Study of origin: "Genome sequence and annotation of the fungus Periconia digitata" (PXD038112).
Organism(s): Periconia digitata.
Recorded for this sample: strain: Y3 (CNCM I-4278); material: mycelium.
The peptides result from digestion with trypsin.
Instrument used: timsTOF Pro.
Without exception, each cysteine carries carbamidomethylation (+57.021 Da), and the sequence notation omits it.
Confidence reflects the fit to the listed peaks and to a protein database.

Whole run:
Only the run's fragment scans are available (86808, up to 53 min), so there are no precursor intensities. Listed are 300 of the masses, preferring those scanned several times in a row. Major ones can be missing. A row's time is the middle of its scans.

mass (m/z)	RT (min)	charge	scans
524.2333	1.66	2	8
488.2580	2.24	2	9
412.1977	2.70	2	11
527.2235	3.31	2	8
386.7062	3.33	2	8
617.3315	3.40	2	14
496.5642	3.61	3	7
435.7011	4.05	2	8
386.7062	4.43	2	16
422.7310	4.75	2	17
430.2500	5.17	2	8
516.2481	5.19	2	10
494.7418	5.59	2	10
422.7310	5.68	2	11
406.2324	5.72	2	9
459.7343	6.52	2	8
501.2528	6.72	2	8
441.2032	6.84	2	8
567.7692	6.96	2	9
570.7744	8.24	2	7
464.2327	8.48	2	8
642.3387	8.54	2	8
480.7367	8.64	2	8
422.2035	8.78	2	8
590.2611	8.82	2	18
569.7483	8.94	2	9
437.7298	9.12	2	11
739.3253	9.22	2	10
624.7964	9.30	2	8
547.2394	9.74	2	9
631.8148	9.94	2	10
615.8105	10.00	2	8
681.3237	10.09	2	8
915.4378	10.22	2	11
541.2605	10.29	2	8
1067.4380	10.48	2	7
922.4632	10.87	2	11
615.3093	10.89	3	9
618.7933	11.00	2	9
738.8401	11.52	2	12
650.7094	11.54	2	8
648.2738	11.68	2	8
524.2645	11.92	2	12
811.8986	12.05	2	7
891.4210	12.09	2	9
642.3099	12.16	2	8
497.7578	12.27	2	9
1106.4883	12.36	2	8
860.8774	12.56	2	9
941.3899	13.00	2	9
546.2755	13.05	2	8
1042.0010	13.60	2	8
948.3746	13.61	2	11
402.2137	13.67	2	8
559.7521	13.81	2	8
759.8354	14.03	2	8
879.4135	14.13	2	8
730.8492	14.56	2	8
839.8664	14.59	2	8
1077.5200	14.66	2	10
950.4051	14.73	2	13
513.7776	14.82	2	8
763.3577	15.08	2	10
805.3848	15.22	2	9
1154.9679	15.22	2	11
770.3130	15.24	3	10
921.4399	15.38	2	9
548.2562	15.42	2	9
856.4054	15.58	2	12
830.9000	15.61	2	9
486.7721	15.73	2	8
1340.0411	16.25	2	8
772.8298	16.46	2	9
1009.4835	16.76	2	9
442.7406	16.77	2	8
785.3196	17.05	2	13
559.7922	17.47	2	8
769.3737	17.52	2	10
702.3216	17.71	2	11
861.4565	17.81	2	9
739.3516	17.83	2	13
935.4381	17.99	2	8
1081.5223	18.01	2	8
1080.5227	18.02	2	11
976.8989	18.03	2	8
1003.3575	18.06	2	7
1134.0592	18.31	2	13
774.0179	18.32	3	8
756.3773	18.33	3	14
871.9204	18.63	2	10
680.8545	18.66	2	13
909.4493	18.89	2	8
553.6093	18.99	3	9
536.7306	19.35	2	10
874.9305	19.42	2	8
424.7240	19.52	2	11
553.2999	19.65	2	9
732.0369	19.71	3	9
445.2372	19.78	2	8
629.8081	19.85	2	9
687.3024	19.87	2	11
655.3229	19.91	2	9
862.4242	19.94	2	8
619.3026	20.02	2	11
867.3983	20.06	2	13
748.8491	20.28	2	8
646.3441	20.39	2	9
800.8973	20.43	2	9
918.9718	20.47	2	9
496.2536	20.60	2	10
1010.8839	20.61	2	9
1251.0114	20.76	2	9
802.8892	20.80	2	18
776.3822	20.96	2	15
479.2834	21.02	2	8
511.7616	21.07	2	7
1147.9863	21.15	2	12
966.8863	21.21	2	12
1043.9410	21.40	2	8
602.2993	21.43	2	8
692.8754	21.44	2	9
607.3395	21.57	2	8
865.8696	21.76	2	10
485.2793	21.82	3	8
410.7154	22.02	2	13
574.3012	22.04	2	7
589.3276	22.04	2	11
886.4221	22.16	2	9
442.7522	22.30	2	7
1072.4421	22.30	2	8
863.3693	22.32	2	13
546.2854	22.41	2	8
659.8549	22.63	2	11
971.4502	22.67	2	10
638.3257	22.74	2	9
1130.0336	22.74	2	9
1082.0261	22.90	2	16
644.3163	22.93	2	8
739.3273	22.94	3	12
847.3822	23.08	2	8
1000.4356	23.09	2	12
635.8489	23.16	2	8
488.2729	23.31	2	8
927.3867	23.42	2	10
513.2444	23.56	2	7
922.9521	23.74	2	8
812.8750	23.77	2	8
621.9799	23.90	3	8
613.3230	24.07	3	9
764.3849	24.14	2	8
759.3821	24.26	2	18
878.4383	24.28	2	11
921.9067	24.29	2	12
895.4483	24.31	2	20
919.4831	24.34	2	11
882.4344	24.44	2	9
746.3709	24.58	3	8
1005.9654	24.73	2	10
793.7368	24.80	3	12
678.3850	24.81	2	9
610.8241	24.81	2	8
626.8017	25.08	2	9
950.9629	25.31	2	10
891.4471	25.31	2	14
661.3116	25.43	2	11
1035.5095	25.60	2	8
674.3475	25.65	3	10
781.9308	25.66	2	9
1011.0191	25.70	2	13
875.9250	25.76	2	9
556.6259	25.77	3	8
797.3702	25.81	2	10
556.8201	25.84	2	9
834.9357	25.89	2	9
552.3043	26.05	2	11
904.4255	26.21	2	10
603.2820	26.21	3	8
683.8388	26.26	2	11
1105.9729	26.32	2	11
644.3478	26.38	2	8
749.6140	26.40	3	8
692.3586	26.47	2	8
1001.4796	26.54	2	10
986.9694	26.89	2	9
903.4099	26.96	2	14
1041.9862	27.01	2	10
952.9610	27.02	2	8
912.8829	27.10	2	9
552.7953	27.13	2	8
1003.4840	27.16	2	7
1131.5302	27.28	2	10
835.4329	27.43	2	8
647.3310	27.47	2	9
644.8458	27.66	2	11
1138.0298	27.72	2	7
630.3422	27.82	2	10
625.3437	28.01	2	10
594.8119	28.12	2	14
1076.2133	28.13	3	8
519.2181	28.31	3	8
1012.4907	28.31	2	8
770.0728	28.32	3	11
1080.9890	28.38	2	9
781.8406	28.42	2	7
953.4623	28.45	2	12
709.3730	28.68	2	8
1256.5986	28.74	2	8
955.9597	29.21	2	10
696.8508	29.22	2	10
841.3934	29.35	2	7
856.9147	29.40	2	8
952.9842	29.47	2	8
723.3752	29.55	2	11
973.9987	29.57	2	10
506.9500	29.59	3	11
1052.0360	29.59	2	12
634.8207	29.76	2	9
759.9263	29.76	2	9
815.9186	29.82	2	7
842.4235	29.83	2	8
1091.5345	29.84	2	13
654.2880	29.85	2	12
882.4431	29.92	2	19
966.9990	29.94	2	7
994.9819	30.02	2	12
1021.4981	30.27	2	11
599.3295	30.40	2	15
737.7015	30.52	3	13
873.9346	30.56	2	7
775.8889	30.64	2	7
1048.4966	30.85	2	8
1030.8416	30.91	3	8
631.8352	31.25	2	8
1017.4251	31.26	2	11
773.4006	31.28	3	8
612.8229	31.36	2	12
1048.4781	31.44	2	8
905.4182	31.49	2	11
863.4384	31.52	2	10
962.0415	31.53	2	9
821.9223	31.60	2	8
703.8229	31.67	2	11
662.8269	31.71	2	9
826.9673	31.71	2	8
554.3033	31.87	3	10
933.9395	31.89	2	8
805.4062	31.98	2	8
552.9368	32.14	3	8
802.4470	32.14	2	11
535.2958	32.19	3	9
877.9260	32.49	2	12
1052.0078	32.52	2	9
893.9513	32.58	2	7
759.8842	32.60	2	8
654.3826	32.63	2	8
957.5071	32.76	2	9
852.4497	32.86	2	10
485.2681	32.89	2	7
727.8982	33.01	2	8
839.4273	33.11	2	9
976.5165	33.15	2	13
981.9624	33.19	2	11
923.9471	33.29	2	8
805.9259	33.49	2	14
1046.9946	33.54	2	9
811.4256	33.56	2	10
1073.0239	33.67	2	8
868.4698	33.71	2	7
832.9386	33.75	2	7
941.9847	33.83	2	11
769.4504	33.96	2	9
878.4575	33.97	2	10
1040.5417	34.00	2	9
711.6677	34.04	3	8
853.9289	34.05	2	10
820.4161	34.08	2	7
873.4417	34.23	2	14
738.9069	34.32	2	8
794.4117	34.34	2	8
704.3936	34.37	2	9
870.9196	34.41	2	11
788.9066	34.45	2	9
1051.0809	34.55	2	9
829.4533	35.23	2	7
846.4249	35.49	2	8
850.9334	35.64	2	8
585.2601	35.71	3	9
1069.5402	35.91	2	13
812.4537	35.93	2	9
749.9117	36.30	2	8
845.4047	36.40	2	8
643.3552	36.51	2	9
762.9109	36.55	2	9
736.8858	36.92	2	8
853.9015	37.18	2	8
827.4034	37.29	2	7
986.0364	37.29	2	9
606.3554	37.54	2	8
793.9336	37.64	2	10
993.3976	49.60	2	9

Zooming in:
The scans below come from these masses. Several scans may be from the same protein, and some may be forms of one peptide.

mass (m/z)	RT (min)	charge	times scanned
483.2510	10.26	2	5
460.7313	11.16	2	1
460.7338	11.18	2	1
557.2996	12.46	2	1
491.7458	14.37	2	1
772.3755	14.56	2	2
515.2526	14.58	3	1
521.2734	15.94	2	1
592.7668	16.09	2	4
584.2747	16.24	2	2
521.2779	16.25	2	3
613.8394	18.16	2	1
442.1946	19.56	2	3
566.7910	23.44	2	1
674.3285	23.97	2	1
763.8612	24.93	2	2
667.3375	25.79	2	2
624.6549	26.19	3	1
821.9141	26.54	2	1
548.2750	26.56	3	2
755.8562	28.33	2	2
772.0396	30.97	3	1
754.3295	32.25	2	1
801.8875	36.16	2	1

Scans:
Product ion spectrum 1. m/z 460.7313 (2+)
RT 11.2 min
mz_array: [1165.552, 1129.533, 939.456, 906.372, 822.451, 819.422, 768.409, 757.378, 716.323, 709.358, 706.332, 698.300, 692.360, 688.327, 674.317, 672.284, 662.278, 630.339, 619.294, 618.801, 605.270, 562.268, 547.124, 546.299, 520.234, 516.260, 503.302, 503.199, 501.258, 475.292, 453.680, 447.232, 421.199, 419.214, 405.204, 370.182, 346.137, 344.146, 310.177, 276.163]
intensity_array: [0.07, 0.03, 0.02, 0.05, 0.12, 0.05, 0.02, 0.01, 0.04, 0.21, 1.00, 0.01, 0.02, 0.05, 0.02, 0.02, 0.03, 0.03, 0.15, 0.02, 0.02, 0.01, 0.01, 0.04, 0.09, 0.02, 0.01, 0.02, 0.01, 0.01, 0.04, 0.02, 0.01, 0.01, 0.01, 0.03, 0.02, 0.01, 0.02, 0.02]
Peaks accounted for: 276.163 y2, 405.204 y3, 503.199 y4-NH3, 516.260 b5, 520.234 y4, 619.294 y5, 688.327 y6-H2O, 706.332 y6, 819.422 y7
Proposed peptides:
- TLSVDETR (very high)
From: Amine oxidase (PDIGIT_LOCUS6462, A0A9W4XIQ2)

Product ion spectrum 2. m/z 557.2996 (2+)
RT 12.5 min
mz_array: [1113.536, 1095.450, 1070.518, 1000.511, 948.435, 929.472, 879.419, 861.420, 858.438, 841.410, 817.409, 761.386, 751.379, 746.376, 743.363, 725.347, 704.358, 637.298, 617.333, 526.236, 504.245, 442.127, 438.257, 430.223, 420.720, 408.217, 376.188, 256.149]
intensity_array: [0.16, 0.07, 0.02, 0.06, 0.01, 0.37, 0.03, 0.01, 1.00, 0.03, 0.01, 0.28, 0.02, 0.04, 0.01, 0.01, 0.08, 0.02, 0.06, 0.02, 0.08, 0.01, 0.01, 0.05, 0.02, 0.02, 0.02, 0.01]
Peaks accounted for: 376.188 y3, 420.720 y8-H2O++, 504.245 y4, 617.333 y5, 704.358 y6, 761.386 y7, 841.410 y8-NH3, 858.438 y8, 929.472 y9, 1000.511 y10
Proposed peptides:
- LAAPGSIQSNR (very high)
From: Amine oxidase (PDIGIT_LOCUS6462, A0A9W4XIQ2)

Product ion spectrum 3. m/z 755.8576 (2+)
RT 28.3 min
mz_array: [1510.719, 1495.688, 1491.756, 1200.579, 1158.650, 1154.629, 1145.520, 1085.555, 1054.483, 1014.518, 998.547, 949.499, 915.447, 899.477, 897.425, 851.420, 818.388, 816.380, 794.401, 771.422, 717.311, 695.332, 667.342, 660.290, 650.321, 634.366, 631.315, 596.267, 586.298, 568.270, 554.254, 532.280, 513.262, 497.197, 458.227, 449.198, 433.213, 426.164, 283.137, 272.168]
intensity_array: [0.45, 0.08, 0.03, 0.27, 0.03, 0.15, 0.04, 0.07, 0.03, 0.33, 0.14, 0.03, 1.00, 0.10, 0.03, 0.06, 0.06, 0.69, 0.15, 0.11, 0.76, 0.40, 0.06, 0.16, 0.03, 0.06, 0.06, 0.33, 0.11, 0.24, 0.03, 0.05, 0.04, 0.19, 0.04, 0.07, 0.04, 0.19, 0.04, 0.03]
Peaks accounted for: 272.168 y2, 283.137 a2, 426.164 b3, 458.227 y4, 497.197 b4, 568.270 a5, 596.267 b5, 660.290 y6, 667.342 a6, 695.332 b6, 717.311 y7, 794.401 b7, 816.380 y8, 851.420 b8, 897.425 y9-H2O, 915.447 y9, 1014.518 y10, 1085.555 y11, 1200.579 y12
Proposed peptides:
- YFDAVVVGSDGEPR (very high)
From: Amine oxidase (PDIGIT_LOCUS6462, A0A9W4XIQ2)

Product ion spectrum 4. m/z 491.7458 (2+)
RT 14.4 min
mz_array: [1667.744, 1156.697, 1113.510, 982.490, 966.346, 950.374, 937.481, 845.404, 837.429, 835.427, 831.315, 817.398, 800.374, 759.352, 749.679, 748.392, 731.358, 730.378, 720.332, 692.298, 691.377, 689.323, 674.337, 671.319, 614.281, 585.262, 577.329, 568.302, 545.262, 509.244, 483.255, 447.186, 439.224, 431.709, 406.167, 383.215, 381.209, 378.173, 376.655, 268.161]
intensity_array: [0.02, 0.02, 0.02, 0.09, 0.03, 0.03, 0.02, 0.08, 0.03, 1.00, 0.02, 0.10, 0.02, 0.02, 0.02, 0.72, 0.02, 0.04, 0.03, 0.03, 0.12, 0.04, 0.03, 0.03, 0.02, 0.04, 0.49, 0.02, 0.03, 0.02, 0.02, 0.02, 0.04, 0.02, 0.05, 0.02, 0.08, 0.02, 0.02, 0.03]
Peaks accounted for: 268.161 int(PVA), 378.173 a4, 381.209 y3, 406.167 b4, 577.329 y5, 585.262 b6-NH3, 674.337 y6-NH3, 691.377 y6, 731.358 y7-NH3, 748.392 y7, 835.427 y8, 982.490 p
Proposed peptides:
- FSGNPVAYK (high)
From: Amine oxidase (PDIGIT_LOCUS6462, A0A9W4XIQ2)

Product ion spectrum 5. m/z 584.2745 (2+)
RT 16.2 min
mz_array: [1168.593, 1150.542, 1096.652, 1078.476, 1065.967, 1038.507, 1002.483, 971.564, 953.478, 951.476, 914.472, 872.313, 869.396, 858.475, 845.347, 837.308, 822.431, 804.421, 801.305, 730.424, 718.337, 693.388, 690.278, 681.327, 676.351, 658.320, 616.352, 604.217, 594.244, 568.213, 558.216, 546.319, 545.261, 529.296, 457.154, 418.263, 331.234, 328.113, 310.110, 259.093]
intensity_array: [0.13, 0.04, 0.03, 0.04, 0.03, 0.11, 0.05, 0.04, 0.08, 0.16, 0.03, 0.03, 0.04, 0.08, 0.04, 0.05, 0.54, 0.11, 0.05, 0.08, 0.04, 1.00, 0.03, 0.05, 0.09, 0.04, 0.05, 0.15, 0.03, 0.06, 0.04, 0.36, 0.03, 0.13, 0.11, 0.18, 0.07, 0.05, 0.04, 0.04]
Peaks accounted for: 259.093 int(EE), 328.113 b3-H2O, 331.234 y3, 418.263 y4, 457.154 b4-H2O, 529.296 y5-NH3, 546.319 y5, 604.217 b5-H2O, 693.388 y6, 804.421 y7-H2O, 822.431 y7, 837.308 b7, 951.476 y8, 1038.507 y9
Proposed peptides:
- ESEEFQSAIK (very high)
From: Amine oxidase (PDIGIT_LOCUS6462, A0A9W4XIQ2)

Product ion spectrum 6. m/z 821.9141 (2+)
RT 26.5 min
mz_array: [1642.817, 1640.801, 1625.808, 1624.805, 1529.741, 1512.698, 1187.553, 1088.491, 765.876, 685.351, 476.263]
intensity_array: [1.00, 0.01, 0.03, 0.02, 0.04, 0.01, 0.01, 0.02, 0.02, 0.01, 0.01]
Peaks accounted for: 476.263 y4, 1512.698 y13-NH3, 1529.741 y13
Proposed peptides:
- IPEYHEAIVDIESK (low)
From: Amine oxidase (PDIGIT_LOCUS6462, A0A9W4XIQ2), if the peptide is right

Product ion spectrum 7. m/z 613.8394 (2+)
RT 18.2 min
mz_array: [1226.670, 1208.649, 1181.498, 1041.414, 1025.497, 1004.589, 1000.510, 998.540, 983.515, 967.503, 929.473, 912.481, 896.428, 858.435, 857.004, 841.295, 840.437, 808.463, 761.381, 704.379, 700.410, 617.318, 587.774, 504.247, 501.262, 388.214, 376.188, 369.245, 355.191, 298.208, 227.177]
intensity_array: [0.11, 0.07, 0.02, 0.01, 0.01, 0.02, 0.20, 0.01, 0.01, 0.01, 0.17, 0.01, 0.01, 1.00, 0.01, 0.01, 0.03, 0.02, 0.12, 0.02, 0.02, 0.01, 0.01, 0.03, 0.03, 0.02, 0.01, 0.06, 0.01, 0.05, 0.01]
Compared with scan 2, this peptide measures about 113.08 Da heavier. Shared peaks include scan 2's y3, y4, y7, y8, y9 and y10.
Peaks accounted for: 227.177 b2, 298.208 b3, 355.191 int(PGSI), 369.245 b4, 376.188 y3, 504.247 y4, 761.381 y7, 840.437 y8-H2O, 858.435 y8, 929.473 y9, 1000.510 y10, 1226.670 p
Proposed peptides:
- LLAAPGSIQSNR (very high)
From: Amine oxidase (PDIGIT_LOCUS6462, A0A9W4XIQ2)

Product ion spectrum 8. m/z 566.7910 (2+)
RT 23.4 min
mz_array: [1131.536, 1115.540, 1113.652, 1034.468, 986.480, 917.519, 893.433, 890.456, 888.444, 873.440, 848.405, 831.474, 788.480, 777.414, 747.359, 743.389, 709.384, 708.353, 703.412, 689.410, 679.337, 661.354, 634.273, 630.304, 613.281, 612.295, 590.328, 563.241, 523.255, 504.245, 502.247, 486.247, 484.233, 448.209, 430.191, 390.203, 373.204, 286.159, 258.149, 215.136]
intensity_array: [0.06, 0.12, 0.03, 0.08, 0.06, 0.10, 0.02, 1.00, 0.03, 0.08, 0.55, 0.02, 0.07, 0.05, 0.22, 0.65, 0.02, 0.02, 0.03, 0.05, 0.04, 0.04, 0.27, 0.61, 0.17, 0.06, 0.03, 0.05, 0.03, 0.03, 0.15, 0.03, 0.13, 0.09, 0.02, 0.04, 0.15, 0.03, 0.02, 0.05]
Peaks accounted for: 215.136 a2, 373.204 y3, 390.203 b3, 484.233 y4-H2O, 502.247 y4, 612.295 y5-H2O, 613.281 y5-NH3, 630.304 y5, 743.389 y6, 873.440 y7-NH3, 890.456 y7, 986.480 b8
Proposed peptides:
- EIFLQEPEK (very high)
From: Amine oxidase (PDIGIT_LOCUS6462, A0A9W4XIQ2)

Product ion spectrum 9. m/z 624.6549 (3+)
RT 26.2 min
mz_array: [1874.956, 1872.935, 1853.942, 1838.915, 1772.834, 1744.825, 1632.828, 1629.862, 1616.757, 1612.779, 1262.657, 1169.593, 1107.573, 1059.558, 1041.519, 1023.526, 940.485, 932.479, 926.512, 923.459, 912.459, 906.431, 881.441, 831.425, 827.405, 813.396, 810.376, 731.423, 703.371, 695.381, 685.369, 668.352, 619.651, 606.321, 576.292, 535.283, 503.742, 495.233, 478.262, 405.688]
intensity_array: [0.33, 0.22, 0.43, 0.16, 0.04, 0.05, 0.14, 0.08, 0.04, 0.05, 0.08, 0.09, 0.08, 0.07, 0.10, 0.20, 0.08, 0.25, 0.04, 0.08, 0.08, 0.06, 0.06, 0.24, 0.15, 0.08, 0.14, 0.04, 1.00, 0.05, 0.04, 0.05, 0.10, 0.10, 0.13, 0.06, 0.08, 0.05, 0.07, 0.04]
Peaks accounted for: 405.688 b7-NH3++, 478.262 y4, 535.283 y5, 576.292 b10-H2O++, 606.321 y6, 685.369 y13++, 703.371 y7, 810.376 b7-NH3, 827.405 b7, 831.425 y8, 923.459 b8-NH3, 932.479 y9, 940.485 b8, 1023.526 b9-H2O, 1041.519 b9, 1169.593 b10
Proposed peptides:
- QDMKPINITQPAGPSFK (very high)
From: Amine oxidase (PDIGIT_LOCUS6462, A0A9W4XIQ2)

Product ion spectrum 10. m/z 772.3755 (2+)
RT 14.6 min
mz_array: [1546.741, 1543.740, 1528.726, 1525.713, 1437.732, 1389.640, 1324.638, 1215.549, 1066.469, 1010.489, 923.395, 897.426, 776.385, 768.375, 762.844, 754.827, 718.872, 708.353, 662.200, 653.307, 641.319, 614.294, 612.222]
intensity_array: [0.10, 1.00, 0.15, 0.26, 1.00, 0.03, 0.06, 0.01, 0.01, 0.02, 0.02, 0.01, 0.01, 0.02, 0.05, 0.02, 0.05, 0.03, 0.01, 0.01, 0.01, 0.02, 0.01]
Peaks accounted for: 614.294 y6-NH3, 708.353 y12++, 768.375 y7, 776.385 b6, 897.426 y8, 1010.489 y9, 1215.549 b10
Proposed peptides:
- QYLELEHSSQPGR (high)
From: Amine oxidase (PDIGIT_LOCUS6462, A0A9W4XIQ2)

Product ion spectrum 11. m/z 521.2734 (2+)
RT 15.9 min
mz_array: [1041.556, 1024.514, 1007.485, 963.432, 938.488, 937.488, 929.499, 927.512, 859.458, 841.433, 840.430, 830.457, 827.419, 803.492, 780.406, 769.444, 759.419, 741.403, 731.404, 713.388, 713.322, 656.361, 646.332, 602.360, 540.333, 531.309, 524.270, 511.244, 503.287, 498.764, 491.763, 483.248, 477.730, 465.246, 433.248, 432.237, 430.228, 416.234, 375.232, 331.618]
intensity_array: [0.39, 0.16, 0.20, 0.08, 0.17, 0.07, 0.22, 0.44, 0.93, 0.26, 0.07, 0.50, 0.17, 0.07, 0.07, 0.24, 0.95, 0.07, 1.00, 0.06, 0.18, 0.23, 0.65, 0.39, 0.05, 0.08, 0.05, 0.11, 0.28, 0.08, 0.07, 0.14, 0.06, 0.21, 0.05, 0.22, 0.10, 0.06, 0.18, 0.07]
Peaks accounted for: 432.237 y4, 511.244 b5, 531.309 y5, 646.332 y6, 741.403 y7-H2O, 759.419 y7, 830.457 y8, 927.512 y9
Proposed peptides:
- NPAIDVPSTK (very high)
From: Amine oxidase (PDIGIT_LOCUS6462, A0A9W4XIQ2)

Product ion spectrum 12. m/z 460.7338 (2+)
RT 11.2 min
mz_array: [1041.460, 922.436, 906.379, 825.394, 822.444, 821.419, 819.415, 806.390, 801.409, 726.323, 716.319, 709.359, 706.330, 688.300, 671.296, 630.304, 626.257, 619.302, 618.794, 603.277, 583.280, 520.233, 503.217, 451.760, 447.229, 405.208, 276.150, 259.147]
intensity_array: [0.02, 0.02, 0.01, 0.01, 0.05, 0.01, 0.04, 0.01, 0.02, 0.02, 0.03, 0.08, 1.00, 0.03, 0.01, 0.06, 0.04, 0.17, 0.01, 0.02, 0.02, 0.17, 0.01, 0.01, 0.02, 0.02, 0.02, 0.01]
The same precursor as scan 1 and at about the same time. Shared peaks include that scan's y3, y4, y5, y6 and y7.
Peaks accounted for: 405.208 y3, 520.233 y4, 619.302 y5, 706.330 y6, 801.409 y7-H2O, 819.415 y7
Proposed peptides:
- TLSVDETR (very high)
From: Amine oxidase (PDIGIT_LOCUS6462, A0A9W4XIQ2)

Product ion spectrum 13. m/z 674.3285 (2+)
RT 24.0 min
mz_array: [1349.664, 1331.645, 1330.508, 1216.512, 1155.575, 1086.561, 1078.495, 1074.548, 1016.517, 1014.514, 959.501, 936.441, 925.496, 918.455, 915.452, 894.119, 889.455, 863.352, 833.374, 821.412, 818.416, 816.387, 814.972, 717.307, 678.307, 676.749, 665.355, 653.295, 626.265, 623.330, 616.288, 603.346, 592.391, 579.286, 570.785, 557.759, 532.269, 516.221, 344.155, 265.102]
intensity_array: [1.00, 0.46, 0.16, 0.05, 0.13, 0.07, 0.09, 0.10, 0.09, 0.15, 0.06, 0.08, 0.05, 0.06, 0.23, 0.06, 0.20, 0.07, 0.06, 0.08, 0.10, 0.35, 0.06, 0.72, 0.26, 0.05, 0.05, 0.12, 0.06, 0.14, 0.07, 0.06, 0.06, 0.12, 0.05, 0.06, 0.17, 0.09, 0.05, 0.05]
Against scan 3, this peptide measures about 163.06 Da lighter. Shared peaks include that scan's y7, y8, y9 and y10. Moved by the same mass: that scan's b6 to 532.269 (b5 here).
Peaks accounted for: 532.269 b5, 717.307 y7, 816.387 y8, 915.452 y9, 1014.514 y10
Proposed peptides:
- FDAVVVGSDGEPR (high)
From: Amine oxidase (PDIGIT_LOCUS6462, A0A9W4XIQ2)

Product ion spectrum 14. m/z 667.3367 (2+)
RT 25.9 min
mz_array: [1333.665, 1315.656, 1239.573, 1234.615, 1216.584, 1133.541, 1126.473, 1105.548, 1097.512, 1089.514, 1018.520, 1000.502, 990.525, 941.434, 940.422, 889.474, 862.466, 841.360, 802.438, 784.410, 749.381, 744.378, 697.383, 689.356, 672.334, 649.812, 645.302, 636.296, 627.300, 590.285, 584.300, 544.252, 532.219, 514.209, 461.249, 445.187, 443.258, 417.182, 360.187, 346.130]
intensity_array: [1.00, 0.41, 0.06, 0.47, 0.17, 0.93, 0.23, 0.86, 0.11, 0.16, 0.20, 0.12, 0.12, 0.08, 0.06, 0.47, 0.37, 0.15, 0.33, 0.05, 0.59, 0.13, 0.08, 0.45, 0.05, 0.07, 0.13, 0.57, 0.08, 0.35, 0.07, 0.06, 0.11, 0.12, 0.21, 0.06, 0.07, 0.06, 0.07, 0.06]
Peaks accounted for: 445.187 b4, 461.249 y3, 514.209 b5-H2O, 532.219 b5, 590.285 y4, 627.300 b6-H2O, 645.302 b6, 672.334 y5-NH3, 689.356 y5, 744.378 b7, 802.438 y6, 889.474 y7, 1000.502 y8-H2O, 1018.520 y8, 1133.541 y9, 1216.584 y10-H2O, 1234.615 y10
Proposed peptides:
- VTDESLVEWQK (very high)
From: Amine oxidase (PDIGIT_LOCUS6462, A0A9W4XIQ2)
Likely also present: VQDQLLSICEK (2+, m/z 666.84): 584.300 b5, 636.296 y5, 697.383 b6, 749.381 y6, 784.410 b7, 862.466 y7, 990.525 y8, 1105.548 y9

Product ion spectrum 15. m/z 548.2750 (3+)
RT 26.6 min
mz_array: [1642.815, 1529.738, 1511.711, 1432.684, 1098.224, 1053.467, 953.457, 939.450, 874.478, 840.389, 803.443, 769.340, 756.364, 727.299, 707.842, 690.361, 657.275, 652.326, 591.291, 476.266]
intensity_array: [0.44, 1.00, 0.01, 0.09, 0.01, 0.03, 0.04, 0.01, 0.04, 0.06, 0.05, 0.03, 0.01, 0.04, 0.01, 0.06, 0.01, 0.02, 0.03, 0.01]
Peaks accounted for: 476.266 y4, 591.291 y5, 652.326 y11++, 690.361 y6, 707.842 y12-H2O++, 727.299 int(PEYHEA), 756.364 y13-H2O++, 769.340 b6, 803.443 y7, 840.389 b7, 874.478 y8, 953.457 b8, 1432.684 y12, 1511.711 y13-H2O, 1529.738 y13, 1642.815 p
Proposed peptides:
- IPEYHEAIVDIESK (very high)
From: Amine oxidase (PDIGIT_LOCUS6462, A0A9W4XIQ2)

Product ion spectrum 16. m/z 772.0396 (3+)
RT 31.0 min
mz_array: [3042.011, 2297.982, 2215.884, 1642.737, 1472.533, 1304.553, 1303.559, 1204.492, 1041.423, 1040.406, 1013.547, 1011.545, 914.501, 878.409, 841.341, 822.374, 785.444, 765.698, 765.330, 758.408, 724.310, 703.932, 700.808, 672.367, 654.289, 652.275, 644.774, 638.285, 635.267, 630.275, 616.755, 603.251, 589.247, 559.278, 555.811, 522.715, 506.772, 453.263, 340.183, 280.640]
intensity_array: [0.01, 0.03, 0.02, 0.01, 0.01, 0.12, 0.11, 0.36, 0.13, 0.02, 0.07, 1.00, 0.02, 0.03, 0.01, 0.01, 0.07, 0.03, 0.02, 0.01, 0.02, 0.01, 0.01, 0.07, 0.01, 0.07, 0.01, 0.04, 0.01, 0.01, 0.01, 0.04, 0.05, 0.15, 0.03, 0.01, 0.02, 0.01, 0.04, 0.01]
Peaks accounted for: 340.183 int(PEL), 555.811 y10++, 559.278 y5, 652.275 b11++, 672.367 y6, 700.808 b12++, 765.330 b13++, 785.444 y7, 841.341 b7, 878.409 b15++, 914.501 y8, 1011.545 y9, 1041.423 b9, 1204.492 b10, 1303.559 b11, 1304.553 b11 isotope, 1642.737 b14
Proposed peptides:
- VLDHCESAEYVPELLPEGTR (high)
From: Amine oxidase (PDIGIT_LOCUS6462, A0A9W4XIQ2)

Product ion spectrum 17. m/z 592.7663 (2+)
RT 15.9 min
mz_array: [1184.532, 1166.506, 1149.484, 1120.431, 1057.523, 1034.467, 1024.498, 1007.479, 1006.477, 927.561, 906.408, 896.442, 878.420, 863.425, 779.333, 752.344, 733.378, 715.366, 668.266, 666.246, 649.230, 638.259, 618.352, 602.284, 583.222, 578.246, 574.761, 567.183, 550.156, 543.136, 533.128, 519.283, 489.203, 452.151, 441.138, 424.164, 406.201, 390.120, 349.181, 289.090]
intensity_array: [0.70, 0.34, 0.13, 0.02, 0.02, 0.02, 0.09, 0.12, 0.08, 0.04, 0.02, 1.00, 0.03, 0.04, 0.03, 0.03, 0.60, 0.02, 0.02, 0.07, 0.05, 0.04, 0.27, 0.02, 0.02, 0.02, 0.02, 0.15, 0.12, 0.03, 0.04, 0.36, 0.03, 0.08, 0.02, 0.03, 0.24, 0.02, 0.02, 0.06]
Peaks accounted for: 349.181 y3, 406.201 y4, 424.164 a3, 519.283 y5, 550.156 b4-NH3, 567.183 b4, 618.352 y6, 638.259 a5, 649.230 b5-NH3, 666.246 b5, 715.366 y7-H2O, 733.378 y7, 779.333 b6, 896.442 y8, 1007.479 y9-NH3, 1024.498 y9, 1184.532 p
Proposed peptides:
- CQYDVIGSSR (very high)
From: Amine oxidase (PDIGIT_LOCUS6462, A0A9W4XIQ2)

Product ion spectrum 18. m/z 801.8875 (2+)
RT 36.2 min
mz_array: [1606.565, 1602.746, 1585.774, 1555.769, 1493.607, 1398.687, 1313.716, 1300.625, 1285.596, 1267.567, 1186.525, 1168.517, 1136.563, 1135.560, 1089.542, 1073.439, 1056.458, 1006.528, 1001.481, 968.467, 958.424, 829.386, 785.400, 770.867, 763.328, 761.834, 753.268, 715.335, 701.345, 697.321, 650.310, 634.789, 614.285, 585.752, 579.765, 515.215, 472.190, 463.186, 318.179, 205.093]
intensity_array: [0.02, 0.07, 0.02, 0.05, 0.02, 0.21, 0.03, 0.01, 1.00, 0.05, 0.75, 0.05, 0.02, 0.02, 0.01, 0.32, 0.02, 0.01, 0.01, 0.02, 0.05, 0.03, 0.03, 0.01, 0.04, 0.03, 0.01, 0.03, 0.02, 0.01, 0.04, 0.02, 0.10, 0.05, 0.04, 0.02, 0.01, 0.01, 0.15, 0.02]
Peaks accounted for: 205.093 y1, 318.179 y2, 515.215 b4, 614.285 b5, 634.789 b11-NH3++, 697.321 b6-H2O, 715.335 b6, 829.386 b7, 958.424 b8, 1073.439 b9, 1168.517 b10-H2O, 1186.525 b10, 1267.567 b11-H2O, 1285.596 b11, 1398.687 b12
Proposed peptides:
- RNDEVTNEDLVLW (very high)
From: Amine oxidase (PDIGIT_LOCUS6462, A0A9W4XIQ2)

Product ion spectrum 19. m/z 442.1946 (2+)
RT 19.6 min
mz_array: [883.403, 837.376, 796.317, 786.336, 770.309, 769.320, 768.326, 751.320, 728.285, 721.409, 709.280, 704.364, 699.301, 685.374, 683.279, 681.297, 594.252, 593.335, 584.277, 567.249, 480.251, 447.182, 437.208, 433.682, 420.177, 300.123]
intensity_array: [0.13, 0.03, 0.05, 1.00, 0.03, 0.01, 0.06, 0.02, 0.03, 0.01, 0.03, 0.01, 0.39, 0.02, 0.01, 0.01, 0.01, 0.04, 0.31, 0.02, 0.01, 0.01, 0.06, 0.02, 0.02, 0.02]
Peaks accounted for: 300.123 b3, 420.177 y3-NH3, 433.682 p-NH3++, 437.208 y3, 447.182 b4, 567.249 y4-NH3, 584.277 y4, 594.252 b5, 681.297 y5-H2O, 699.301 y5, 709.280 b6, 768.326 y6-H2O, 769.320 y6-NH3, 786.336 y6
Proposed peptides:
- PSDFFDR (very high)
From: Amine oxidase (PDIGIT_LOCUS6462, A0A9W4XIQ2)

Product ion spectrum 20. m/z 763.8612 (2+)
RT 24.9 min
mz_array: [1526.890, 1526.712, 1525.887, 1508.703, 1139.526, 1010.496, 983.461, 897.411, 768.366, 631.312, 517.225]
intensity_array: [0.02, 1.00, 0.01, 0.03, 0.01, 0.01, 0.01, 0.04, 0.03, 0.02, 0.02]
Compared with scan 10, the neutral mass is about 17.03 Da lighter. Recurring here: that scan's y7, y8 and y9.
Peaks accounted for: 517.225 b4, 631.312 y6, 768.366 y7, 897.411 y8, 1010.496 y9, 1139.526 y10, 1526.712 p
Proposed peptides:
- (pyro)-QYLELEHSSQPGR (high)
From: Amine oxidase (PDIGIT_LOCUS6462, A0A9W4XIQ2)

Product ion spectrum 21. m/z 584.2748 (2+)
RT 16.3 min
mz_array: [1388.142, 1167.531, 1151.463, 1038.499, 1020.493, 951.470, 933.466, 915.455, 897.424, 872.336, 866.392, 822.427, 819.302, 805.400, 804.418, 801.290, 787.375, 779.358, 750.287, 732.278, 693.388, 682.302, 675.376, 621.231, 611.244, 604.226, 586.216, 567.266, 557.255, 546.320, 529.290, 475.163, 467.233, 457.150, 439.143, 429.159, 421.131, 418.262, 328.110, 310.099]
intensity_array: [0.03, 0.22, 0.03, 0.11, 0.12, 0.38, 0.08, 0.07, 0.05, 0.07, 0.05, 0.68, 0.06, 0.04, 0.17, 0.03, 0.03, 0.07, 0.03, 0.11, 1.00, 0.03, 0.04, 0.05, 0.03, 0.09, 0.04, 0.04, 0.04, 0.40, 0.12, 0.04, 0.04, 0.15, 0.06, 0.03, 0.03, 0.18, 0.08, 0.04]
Same precursor as scan 5 and at about the same time. Recurring here: that scan's y4, y5, y6, y7, y8 and y9.
Peaks accounted for: 328.110 b3-H2O, 418.262 y4, 457.150 b4-H2O, 467.233 y8-H2O++, 475.163 b4, 529.290 y5-NH3, 546.320 y5, 675.376 y6-H2O, 693.388 y6, 732.278 b6-H2O, 750.287 b6, 804.418 y7-H2O, 805.400 y7-NH3, 819.302 b7-H2O, 822.427 y7, 933.466 y8-H2O, 951.470 y8, 1020.493 y9-H2O, 1038.499 y9
Proposed peptides:
- ESEEFQSAIK (very high)
From: Amine oxidase (PDIGIT_LOCUS6462, A0A9W4XIQ2)

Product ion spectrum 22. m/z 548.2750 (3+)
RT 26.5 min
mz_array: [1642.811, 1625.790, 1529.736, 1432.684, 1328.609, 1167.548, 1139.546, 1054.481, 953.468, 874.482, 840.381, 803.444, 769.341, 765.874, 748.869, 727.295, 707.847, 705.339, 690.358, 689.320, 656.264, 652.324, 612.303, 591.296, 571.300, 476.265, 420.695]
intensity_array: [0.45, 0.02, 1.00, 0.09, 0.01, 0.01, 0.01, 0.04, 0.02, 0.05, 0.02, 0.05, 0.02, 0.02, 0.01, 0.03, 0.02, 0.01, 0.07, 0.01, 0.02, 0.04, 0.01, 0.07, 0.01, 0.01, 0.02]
The same precursor as scan 15 and at about the same time. Recurring here: that scan's y4, y5, y6, y7, y8, y11++, y12 and y13.
Peaks accounted for: 420.695 b7++, 476.265 y4, 591.296 y5, 652.324 y11++, 656.264 int(PEYHE), 690.358 y6, 705.339 b12++, 707.847 y12-H2O++, 727.295 int(PEYHEA), 748.869 b13++, 769.341 b6, 803.444 y7, 840.381 b7, 874.482 y8, 953.468 b8, 1167.548 b10, 1432.684 y12, 1529.736 y13, 1642.811 p
Proposed peptides:
- IPEYHEAIVDIESK (very high)
From: Amine oxidase (PDIGIT_LOCUS6462, A0A9W4XIQ2)

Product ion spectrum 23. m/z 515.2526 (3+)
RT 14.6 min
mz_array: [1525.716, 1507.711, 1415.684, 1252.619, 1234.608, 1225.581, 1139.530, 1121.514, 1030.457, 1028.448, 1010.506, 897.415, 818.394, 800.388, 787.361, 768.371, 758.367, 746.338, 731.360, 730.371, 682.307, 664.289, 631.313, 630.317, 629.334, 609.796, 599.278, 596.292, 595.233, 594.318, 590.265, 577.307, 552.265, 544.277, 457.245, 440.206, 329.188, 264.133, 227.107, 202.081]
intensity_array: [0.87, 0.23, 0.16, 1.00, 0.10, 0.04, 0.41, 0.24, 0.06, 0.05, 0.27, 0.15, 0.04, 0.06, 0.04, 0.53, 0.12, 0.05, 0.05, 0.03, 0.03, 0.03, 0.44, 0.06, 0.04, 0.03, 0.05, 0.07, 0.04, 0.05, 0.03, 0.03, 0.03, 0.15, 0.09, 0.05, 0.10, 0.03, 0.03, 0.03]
The same neutral mass as scan 10, at another charge and at about the same time. The peaks in common include scan 10's y7, y8 and y9.
Peaks accounted for: 264.133 a2, 329.188 y3, 440.206 y8-H2O++, 457.245 y4, 544.277 y5, 599.278 b10-H2O++, 629.334 b5-H2O, 630.317 b5-NH3, 631.313 y6, 758.367 b6-H2O, 768.371 y7, 897.415 y8, 1010.506 y9, 1121.514 y10-H2O, 1139.530 y10, 1234.608 y11-H2O, 1252.619 y11, 1415.684 y12
Proposed peptides:
- QYLELEHSSQPGR (very high)
From: Amine oxidase (PDIGIT_LOCUS6462, A0A9W4XIQ2)

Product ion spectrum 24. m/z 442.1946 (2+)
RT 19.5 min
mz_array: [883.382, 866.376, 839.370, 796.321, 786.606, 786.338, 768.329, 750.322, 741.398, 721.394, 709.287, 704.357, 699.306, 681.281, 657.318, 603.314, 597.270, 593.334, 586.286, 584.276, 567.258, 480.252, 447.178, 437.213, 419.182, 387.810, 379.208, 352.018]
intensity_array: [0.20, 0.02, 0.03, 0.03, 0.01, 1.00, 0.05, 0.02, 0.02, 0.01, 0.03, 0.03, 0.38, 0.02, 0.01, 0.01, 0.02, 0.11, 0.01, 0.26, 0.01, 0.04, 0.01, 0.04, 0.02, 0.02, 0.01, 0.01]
Same precursor as scan 19 and at about the same time. The peaks in common include that scan's b6, y3, y4, y5 and y6.
Peaks accounted for: 437.213 y3, 567.258 y4-NH3, 584.276 y4, 681.281 a6, 699.306 y5, 709.287 b6, 768.329 y6-H2O, 786.338 y6
Proposed peptides:
- PSDFFDR (very high)
From: Amine oxidase (PDIGIT_LOCUS6462, A0A9W4XIQ2)

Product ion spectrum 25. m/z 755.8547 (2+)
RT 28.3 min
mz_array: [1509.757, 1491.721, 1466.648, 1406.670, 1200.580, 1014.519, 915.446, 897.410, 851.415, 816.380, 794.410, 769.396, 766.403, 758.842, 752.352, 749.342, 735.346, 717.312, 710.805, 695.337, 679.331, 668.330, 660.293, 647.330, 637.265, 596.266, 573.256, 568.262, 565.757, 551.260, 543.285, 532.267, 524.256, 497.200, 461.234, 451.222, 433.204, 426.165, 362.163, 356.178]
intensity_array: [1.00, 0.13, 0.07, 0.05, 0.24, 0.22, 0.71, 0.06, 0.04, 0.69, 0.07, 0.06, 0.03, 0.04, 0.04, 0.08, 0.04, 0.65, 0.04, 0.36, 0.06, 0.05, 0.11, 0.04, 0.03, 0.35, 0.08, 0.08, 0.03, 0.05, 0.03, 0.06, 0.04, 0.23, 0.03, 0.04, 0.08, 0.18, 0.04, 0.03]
The same precursor as scan 3 and at about the same time. The peaks in common include scan 3's b7, b8, y6, y7, y8, y9, y10 and y12.
Peaks accounted for: 426.165 b3, 433.204 int(FDAV), 497.200 b4, 543.285 y11++, 573.256 y5, 596.266 b5, 660.293 y6, 695.337 b6, 717.312 y7, 794.410 b7, 816.380 y8, 851.415 b8, 915.446 y9, 1014.519 y10, 1200.580 y12
Proposed peptides:
- YFDAVVVGSDGEPR (very high)
From: Amine oxidase (PDIGIT_LOCUS6462, A0A9W4XIQ2)

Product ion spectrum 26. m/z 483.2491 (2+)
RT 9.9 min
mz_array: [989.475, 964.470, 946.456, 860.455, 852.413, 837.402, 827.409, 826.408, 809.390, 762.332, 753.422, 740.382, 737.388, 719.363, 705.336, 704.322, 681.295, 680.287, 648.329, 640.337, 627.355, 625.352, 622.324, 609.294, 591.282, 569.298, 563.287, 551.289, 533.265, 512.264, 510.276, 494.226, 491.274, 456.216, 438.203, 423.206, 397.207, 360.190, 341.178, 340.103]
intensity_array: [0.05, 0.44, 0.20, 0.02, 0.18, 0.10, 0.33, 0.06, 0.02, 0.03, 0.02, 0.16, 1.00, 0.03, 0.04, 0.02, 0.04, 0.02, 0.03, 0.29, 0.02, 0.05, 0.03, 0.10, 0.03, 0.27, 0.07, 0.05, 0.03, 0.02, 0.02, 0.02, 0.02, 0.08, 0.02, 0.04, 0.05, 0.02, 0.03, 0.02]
Peaks accounted for: 360.190 y7-H2O++, 397.207 b4, 438.203 y4-H2O, 456.216 y4, 551.289 y5-H2O, 569.298 y5, 591.282 int(PAIDGH), 622.324 y6-H2O, 640.337 y6, 737.388 y7, 852.413 y8
Proposed peptides:
- LDPAIDGHK (very high)
From: Amine oxidase (PDIGIT_LOCUS6462, A0A9W4XIQ2)

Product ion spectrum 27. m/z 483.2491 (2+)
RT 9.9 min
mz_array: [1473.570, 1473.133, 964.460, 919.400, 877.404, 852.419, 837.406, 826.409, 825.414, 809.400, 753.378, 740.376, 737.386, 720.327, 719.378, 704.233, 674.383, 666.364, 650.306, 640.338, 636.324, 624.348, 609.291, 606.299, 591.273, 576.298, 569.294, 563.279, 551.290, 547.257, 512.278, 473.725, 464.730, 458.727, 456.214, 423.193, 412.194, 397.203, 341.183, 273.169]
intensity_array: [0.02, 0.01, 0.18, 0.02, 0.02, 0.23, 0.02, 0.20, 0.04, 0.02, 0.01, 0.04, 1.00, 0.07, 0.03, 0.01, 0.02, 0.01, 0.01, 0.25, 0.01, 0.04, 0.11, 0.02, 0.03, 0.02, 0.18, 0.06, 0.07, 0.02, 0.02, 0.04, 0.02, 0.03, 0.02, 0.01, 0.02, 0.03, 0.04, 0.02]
Same precursor as scan 26 and at about the same time. Recurring here: scan 26's b4, y4, y5, y6, y7 and y8.
Peaks accounted for: 341.183 y3, 397.203 b4, 423.193 int(IDGH), 456.214 y4, 551.290 y5-H2O, 569.294 y5, 640.338 y6, 719.378 y7-H2O, 737.386 y7, 852.419 y8
Proposed peptides:
- LDPAIDGHK (very high)
From: Amine oxidase (PDIGIT_LOCUS6462, A0A9W4XIQ2)

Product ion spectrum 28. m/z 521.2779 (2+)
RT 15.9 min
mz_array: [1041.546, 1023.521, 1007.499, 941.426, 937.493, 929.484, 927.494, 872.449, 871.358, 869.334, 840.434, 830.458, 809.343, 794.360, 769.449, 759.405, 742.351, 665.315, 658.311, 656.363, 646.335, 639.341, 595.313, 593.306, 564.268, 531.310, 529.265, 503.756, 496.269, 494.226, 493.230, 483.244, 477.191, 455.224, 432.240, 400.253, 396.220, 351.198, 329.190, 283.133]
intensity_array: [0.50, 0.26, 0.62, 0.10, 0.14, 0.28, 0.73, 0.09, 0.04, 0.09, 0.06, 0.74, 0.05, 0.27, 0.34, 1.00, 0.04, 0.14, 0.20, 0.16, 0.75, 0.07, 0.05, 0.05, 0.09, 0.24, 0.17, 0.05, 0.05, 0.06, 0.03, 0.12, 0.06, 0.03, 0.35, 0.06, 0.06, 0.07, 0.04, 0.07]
The same precursor as scan 11 and at about the same time. Shared peaks include that scan's y4, y5, y6 and y8.
Peaks accounted for: 396.220 b4, 432.240 y4, 493.230 b5-H2O, 494.226 b5-NH3, 496.269 int(PAIDV), 531.310 y5, 646.335 y6, 830.458 y8, 1041.546 p
Proposed peptides:
- NPAIDVPSTK (high)
From: Amine oxidase (PDIGIT_LOCUS6462, A0A9W4XIQ2)

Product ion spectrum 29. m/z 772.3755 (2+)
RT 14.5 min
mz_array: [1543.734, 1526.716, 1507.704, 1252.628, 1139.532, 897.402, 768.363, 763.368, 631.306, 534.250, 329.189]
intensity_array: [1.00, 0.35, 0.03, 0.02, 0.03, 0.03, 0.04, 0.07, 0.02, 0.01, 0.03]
Same neutral mass as scan 23, in a different charge state and at about the same time. Recurring here: that scan's y3, y6, y7, y8, y10 and y11.
Peaks accounted for: 329.189 y3, 534.250 b4, 631.306 y6, 763.368 p-H2O++, 768.363 y7, 897.402 y8, 1139.532 y10, 1252.628 y11, 1543.734 p
Proposed peptides:
- QYLELEHSSQPGR (high)
From: Amine oxidase (PDIGIT_LOCUS6462, A0A9W4XIQ2)

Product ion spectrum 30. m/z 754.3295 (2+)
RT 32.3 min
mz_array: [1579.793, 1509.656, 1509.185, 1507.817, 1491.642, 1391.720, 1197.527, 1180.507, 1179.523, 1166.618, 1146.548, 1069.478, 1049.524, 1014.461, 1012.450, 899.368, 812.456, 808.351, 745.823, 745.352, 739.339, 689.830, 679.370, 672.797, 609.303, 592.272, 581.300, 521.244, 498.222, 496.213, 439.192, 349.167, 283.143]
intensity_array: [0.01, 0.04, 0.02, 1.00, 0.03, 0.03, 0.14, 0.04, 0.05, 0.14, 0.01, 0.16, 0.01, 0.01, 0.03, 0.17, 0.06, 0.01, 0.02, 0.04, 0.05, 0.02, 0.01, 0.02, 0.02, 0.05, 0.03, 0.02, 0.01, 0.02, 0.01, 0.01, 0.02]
Peaks accounted for: 283.143 a2, 439.192 b3, 496.213 b4, 498.222 y8-NH3++, 521.244 y4, 581.300 a5, 592.272 y5, 609.303 b5, 672.797 y11++, 739.339 y6, 745.823 p-NH3++, 899.368 y7, 1012.450 y8, 1069.478 y9, 1179.523 y10-H2O, 1180.507 y10-NH3, 1197.527 y10
Proposed peptides:
- YFQGLCFAQDMK (very high)
From: Amine oxidase (PDIGIT_LOCUS6462, A0A9W4XIQ2)

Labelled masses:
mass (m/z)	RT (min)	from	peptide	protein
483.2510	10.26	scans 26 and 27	LDPAIDGHK	Amine oxidase (A0A9W4XIQ2)
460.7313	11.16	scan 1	TLSVDETR	Amine oxidase (A0A9W4XIQ2)
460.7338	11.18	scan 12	TLSVDETR	Amine oxidase (A0A9W4XIQ2)
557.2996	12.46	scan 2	LAAPGSIQSNR	Amine oxidase (A0A9W4XIQ2)
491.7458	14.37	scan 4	FSGNPVAYK	Amine oxidase (A0A9W4XIQ2)
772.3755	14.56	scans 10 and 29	QYLELEHSSQPGR	Amine oxidase (A0A9W4XIQ2)
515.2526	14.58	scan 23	QYLELEHSSQPGR	Amine oxidase (A0A9W4XIQ2)
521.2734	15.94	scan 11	NPAIDVPSTK	Amine oxidase (A0A9W4XIQ2)
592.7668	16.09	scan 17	CQYDVIGSSR	Amine oxidase (A0A9W4XIQ2)
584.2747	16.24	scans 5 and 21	ESEEFQSAIK	Amine oxidase (A0A9W4XIQ2)
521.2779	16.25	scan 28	NPAIDVPSTK	Amine oxidase (A0A9W4XIQ2)
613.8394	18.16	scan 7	LLAAPGSIQSNR	Amine oxidase (A0A9W4XIQ2)
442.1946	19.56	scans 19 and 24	PSDFFDR	Amine oxidase (A0A9W4XIQ2)
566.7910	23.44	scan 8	EIFLQEPEK	Amine oxidase (A0A9W4XIQ2)
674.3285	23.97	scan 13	FDAVVVGSDGEPR	Amine oxidase (A0A9W4XIQ2)
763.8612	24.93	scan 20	(pyro)-QYLELEHSSQPGR	Amine oxidase (A0A9W4XIQ2)
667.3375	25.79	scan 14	VTDESLVEWQK	Amine oxidase (A0A9W4XIQ2)
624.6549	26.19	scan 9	QDMKPINITQPAGPSFK	Amine oxidase (A0A9W4XIQ2)
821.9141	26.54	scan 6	IPEYHEAIVDIESK (uncertain)	Amine oxidase (A0A9W4XIQ2), if the peptide is right
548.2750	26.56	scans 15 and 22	IPEYHEAIVDIESK	Amine oxidase (A0A9W4XIQ2)
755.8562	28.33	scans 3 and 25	YFDAVVVGSDGEPR	Amine oxidase (A0A9W4XIQ2)
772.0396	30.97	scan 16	VLDHCESAEYVPELLPEGTR	Amine oxidase (A0A9W4XIQ2)
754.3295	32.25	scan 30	YFQGLCFAQDMK	Amine oxidase (A0A9W4XIQ2)
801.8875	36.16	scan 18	RNDEVTNEDLVLW	Amine oxidase (A0A9W4XIQ2)

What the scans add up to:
- Scans 1, 2, 3, 4, 5, 7, 8, 9, 10, 11, 12, 13, 14, 15, 16, 17, 18, 19, 20, 21, 22, 23, 24, 25, 26, 27, 28, 29 and 30: 19 peptides of Amine oxidase (PDIGIT_LOCUS6462, A0A9W4XIQ2). These scans cover residues 8-15, 34-42, 47-59, 72-95, 125-134, 163-174, 224-271, 348-361, 465-473, 531-539, 548-559, 600-612 and 640-656 of its 672 residues. Scan 6 may belong here too.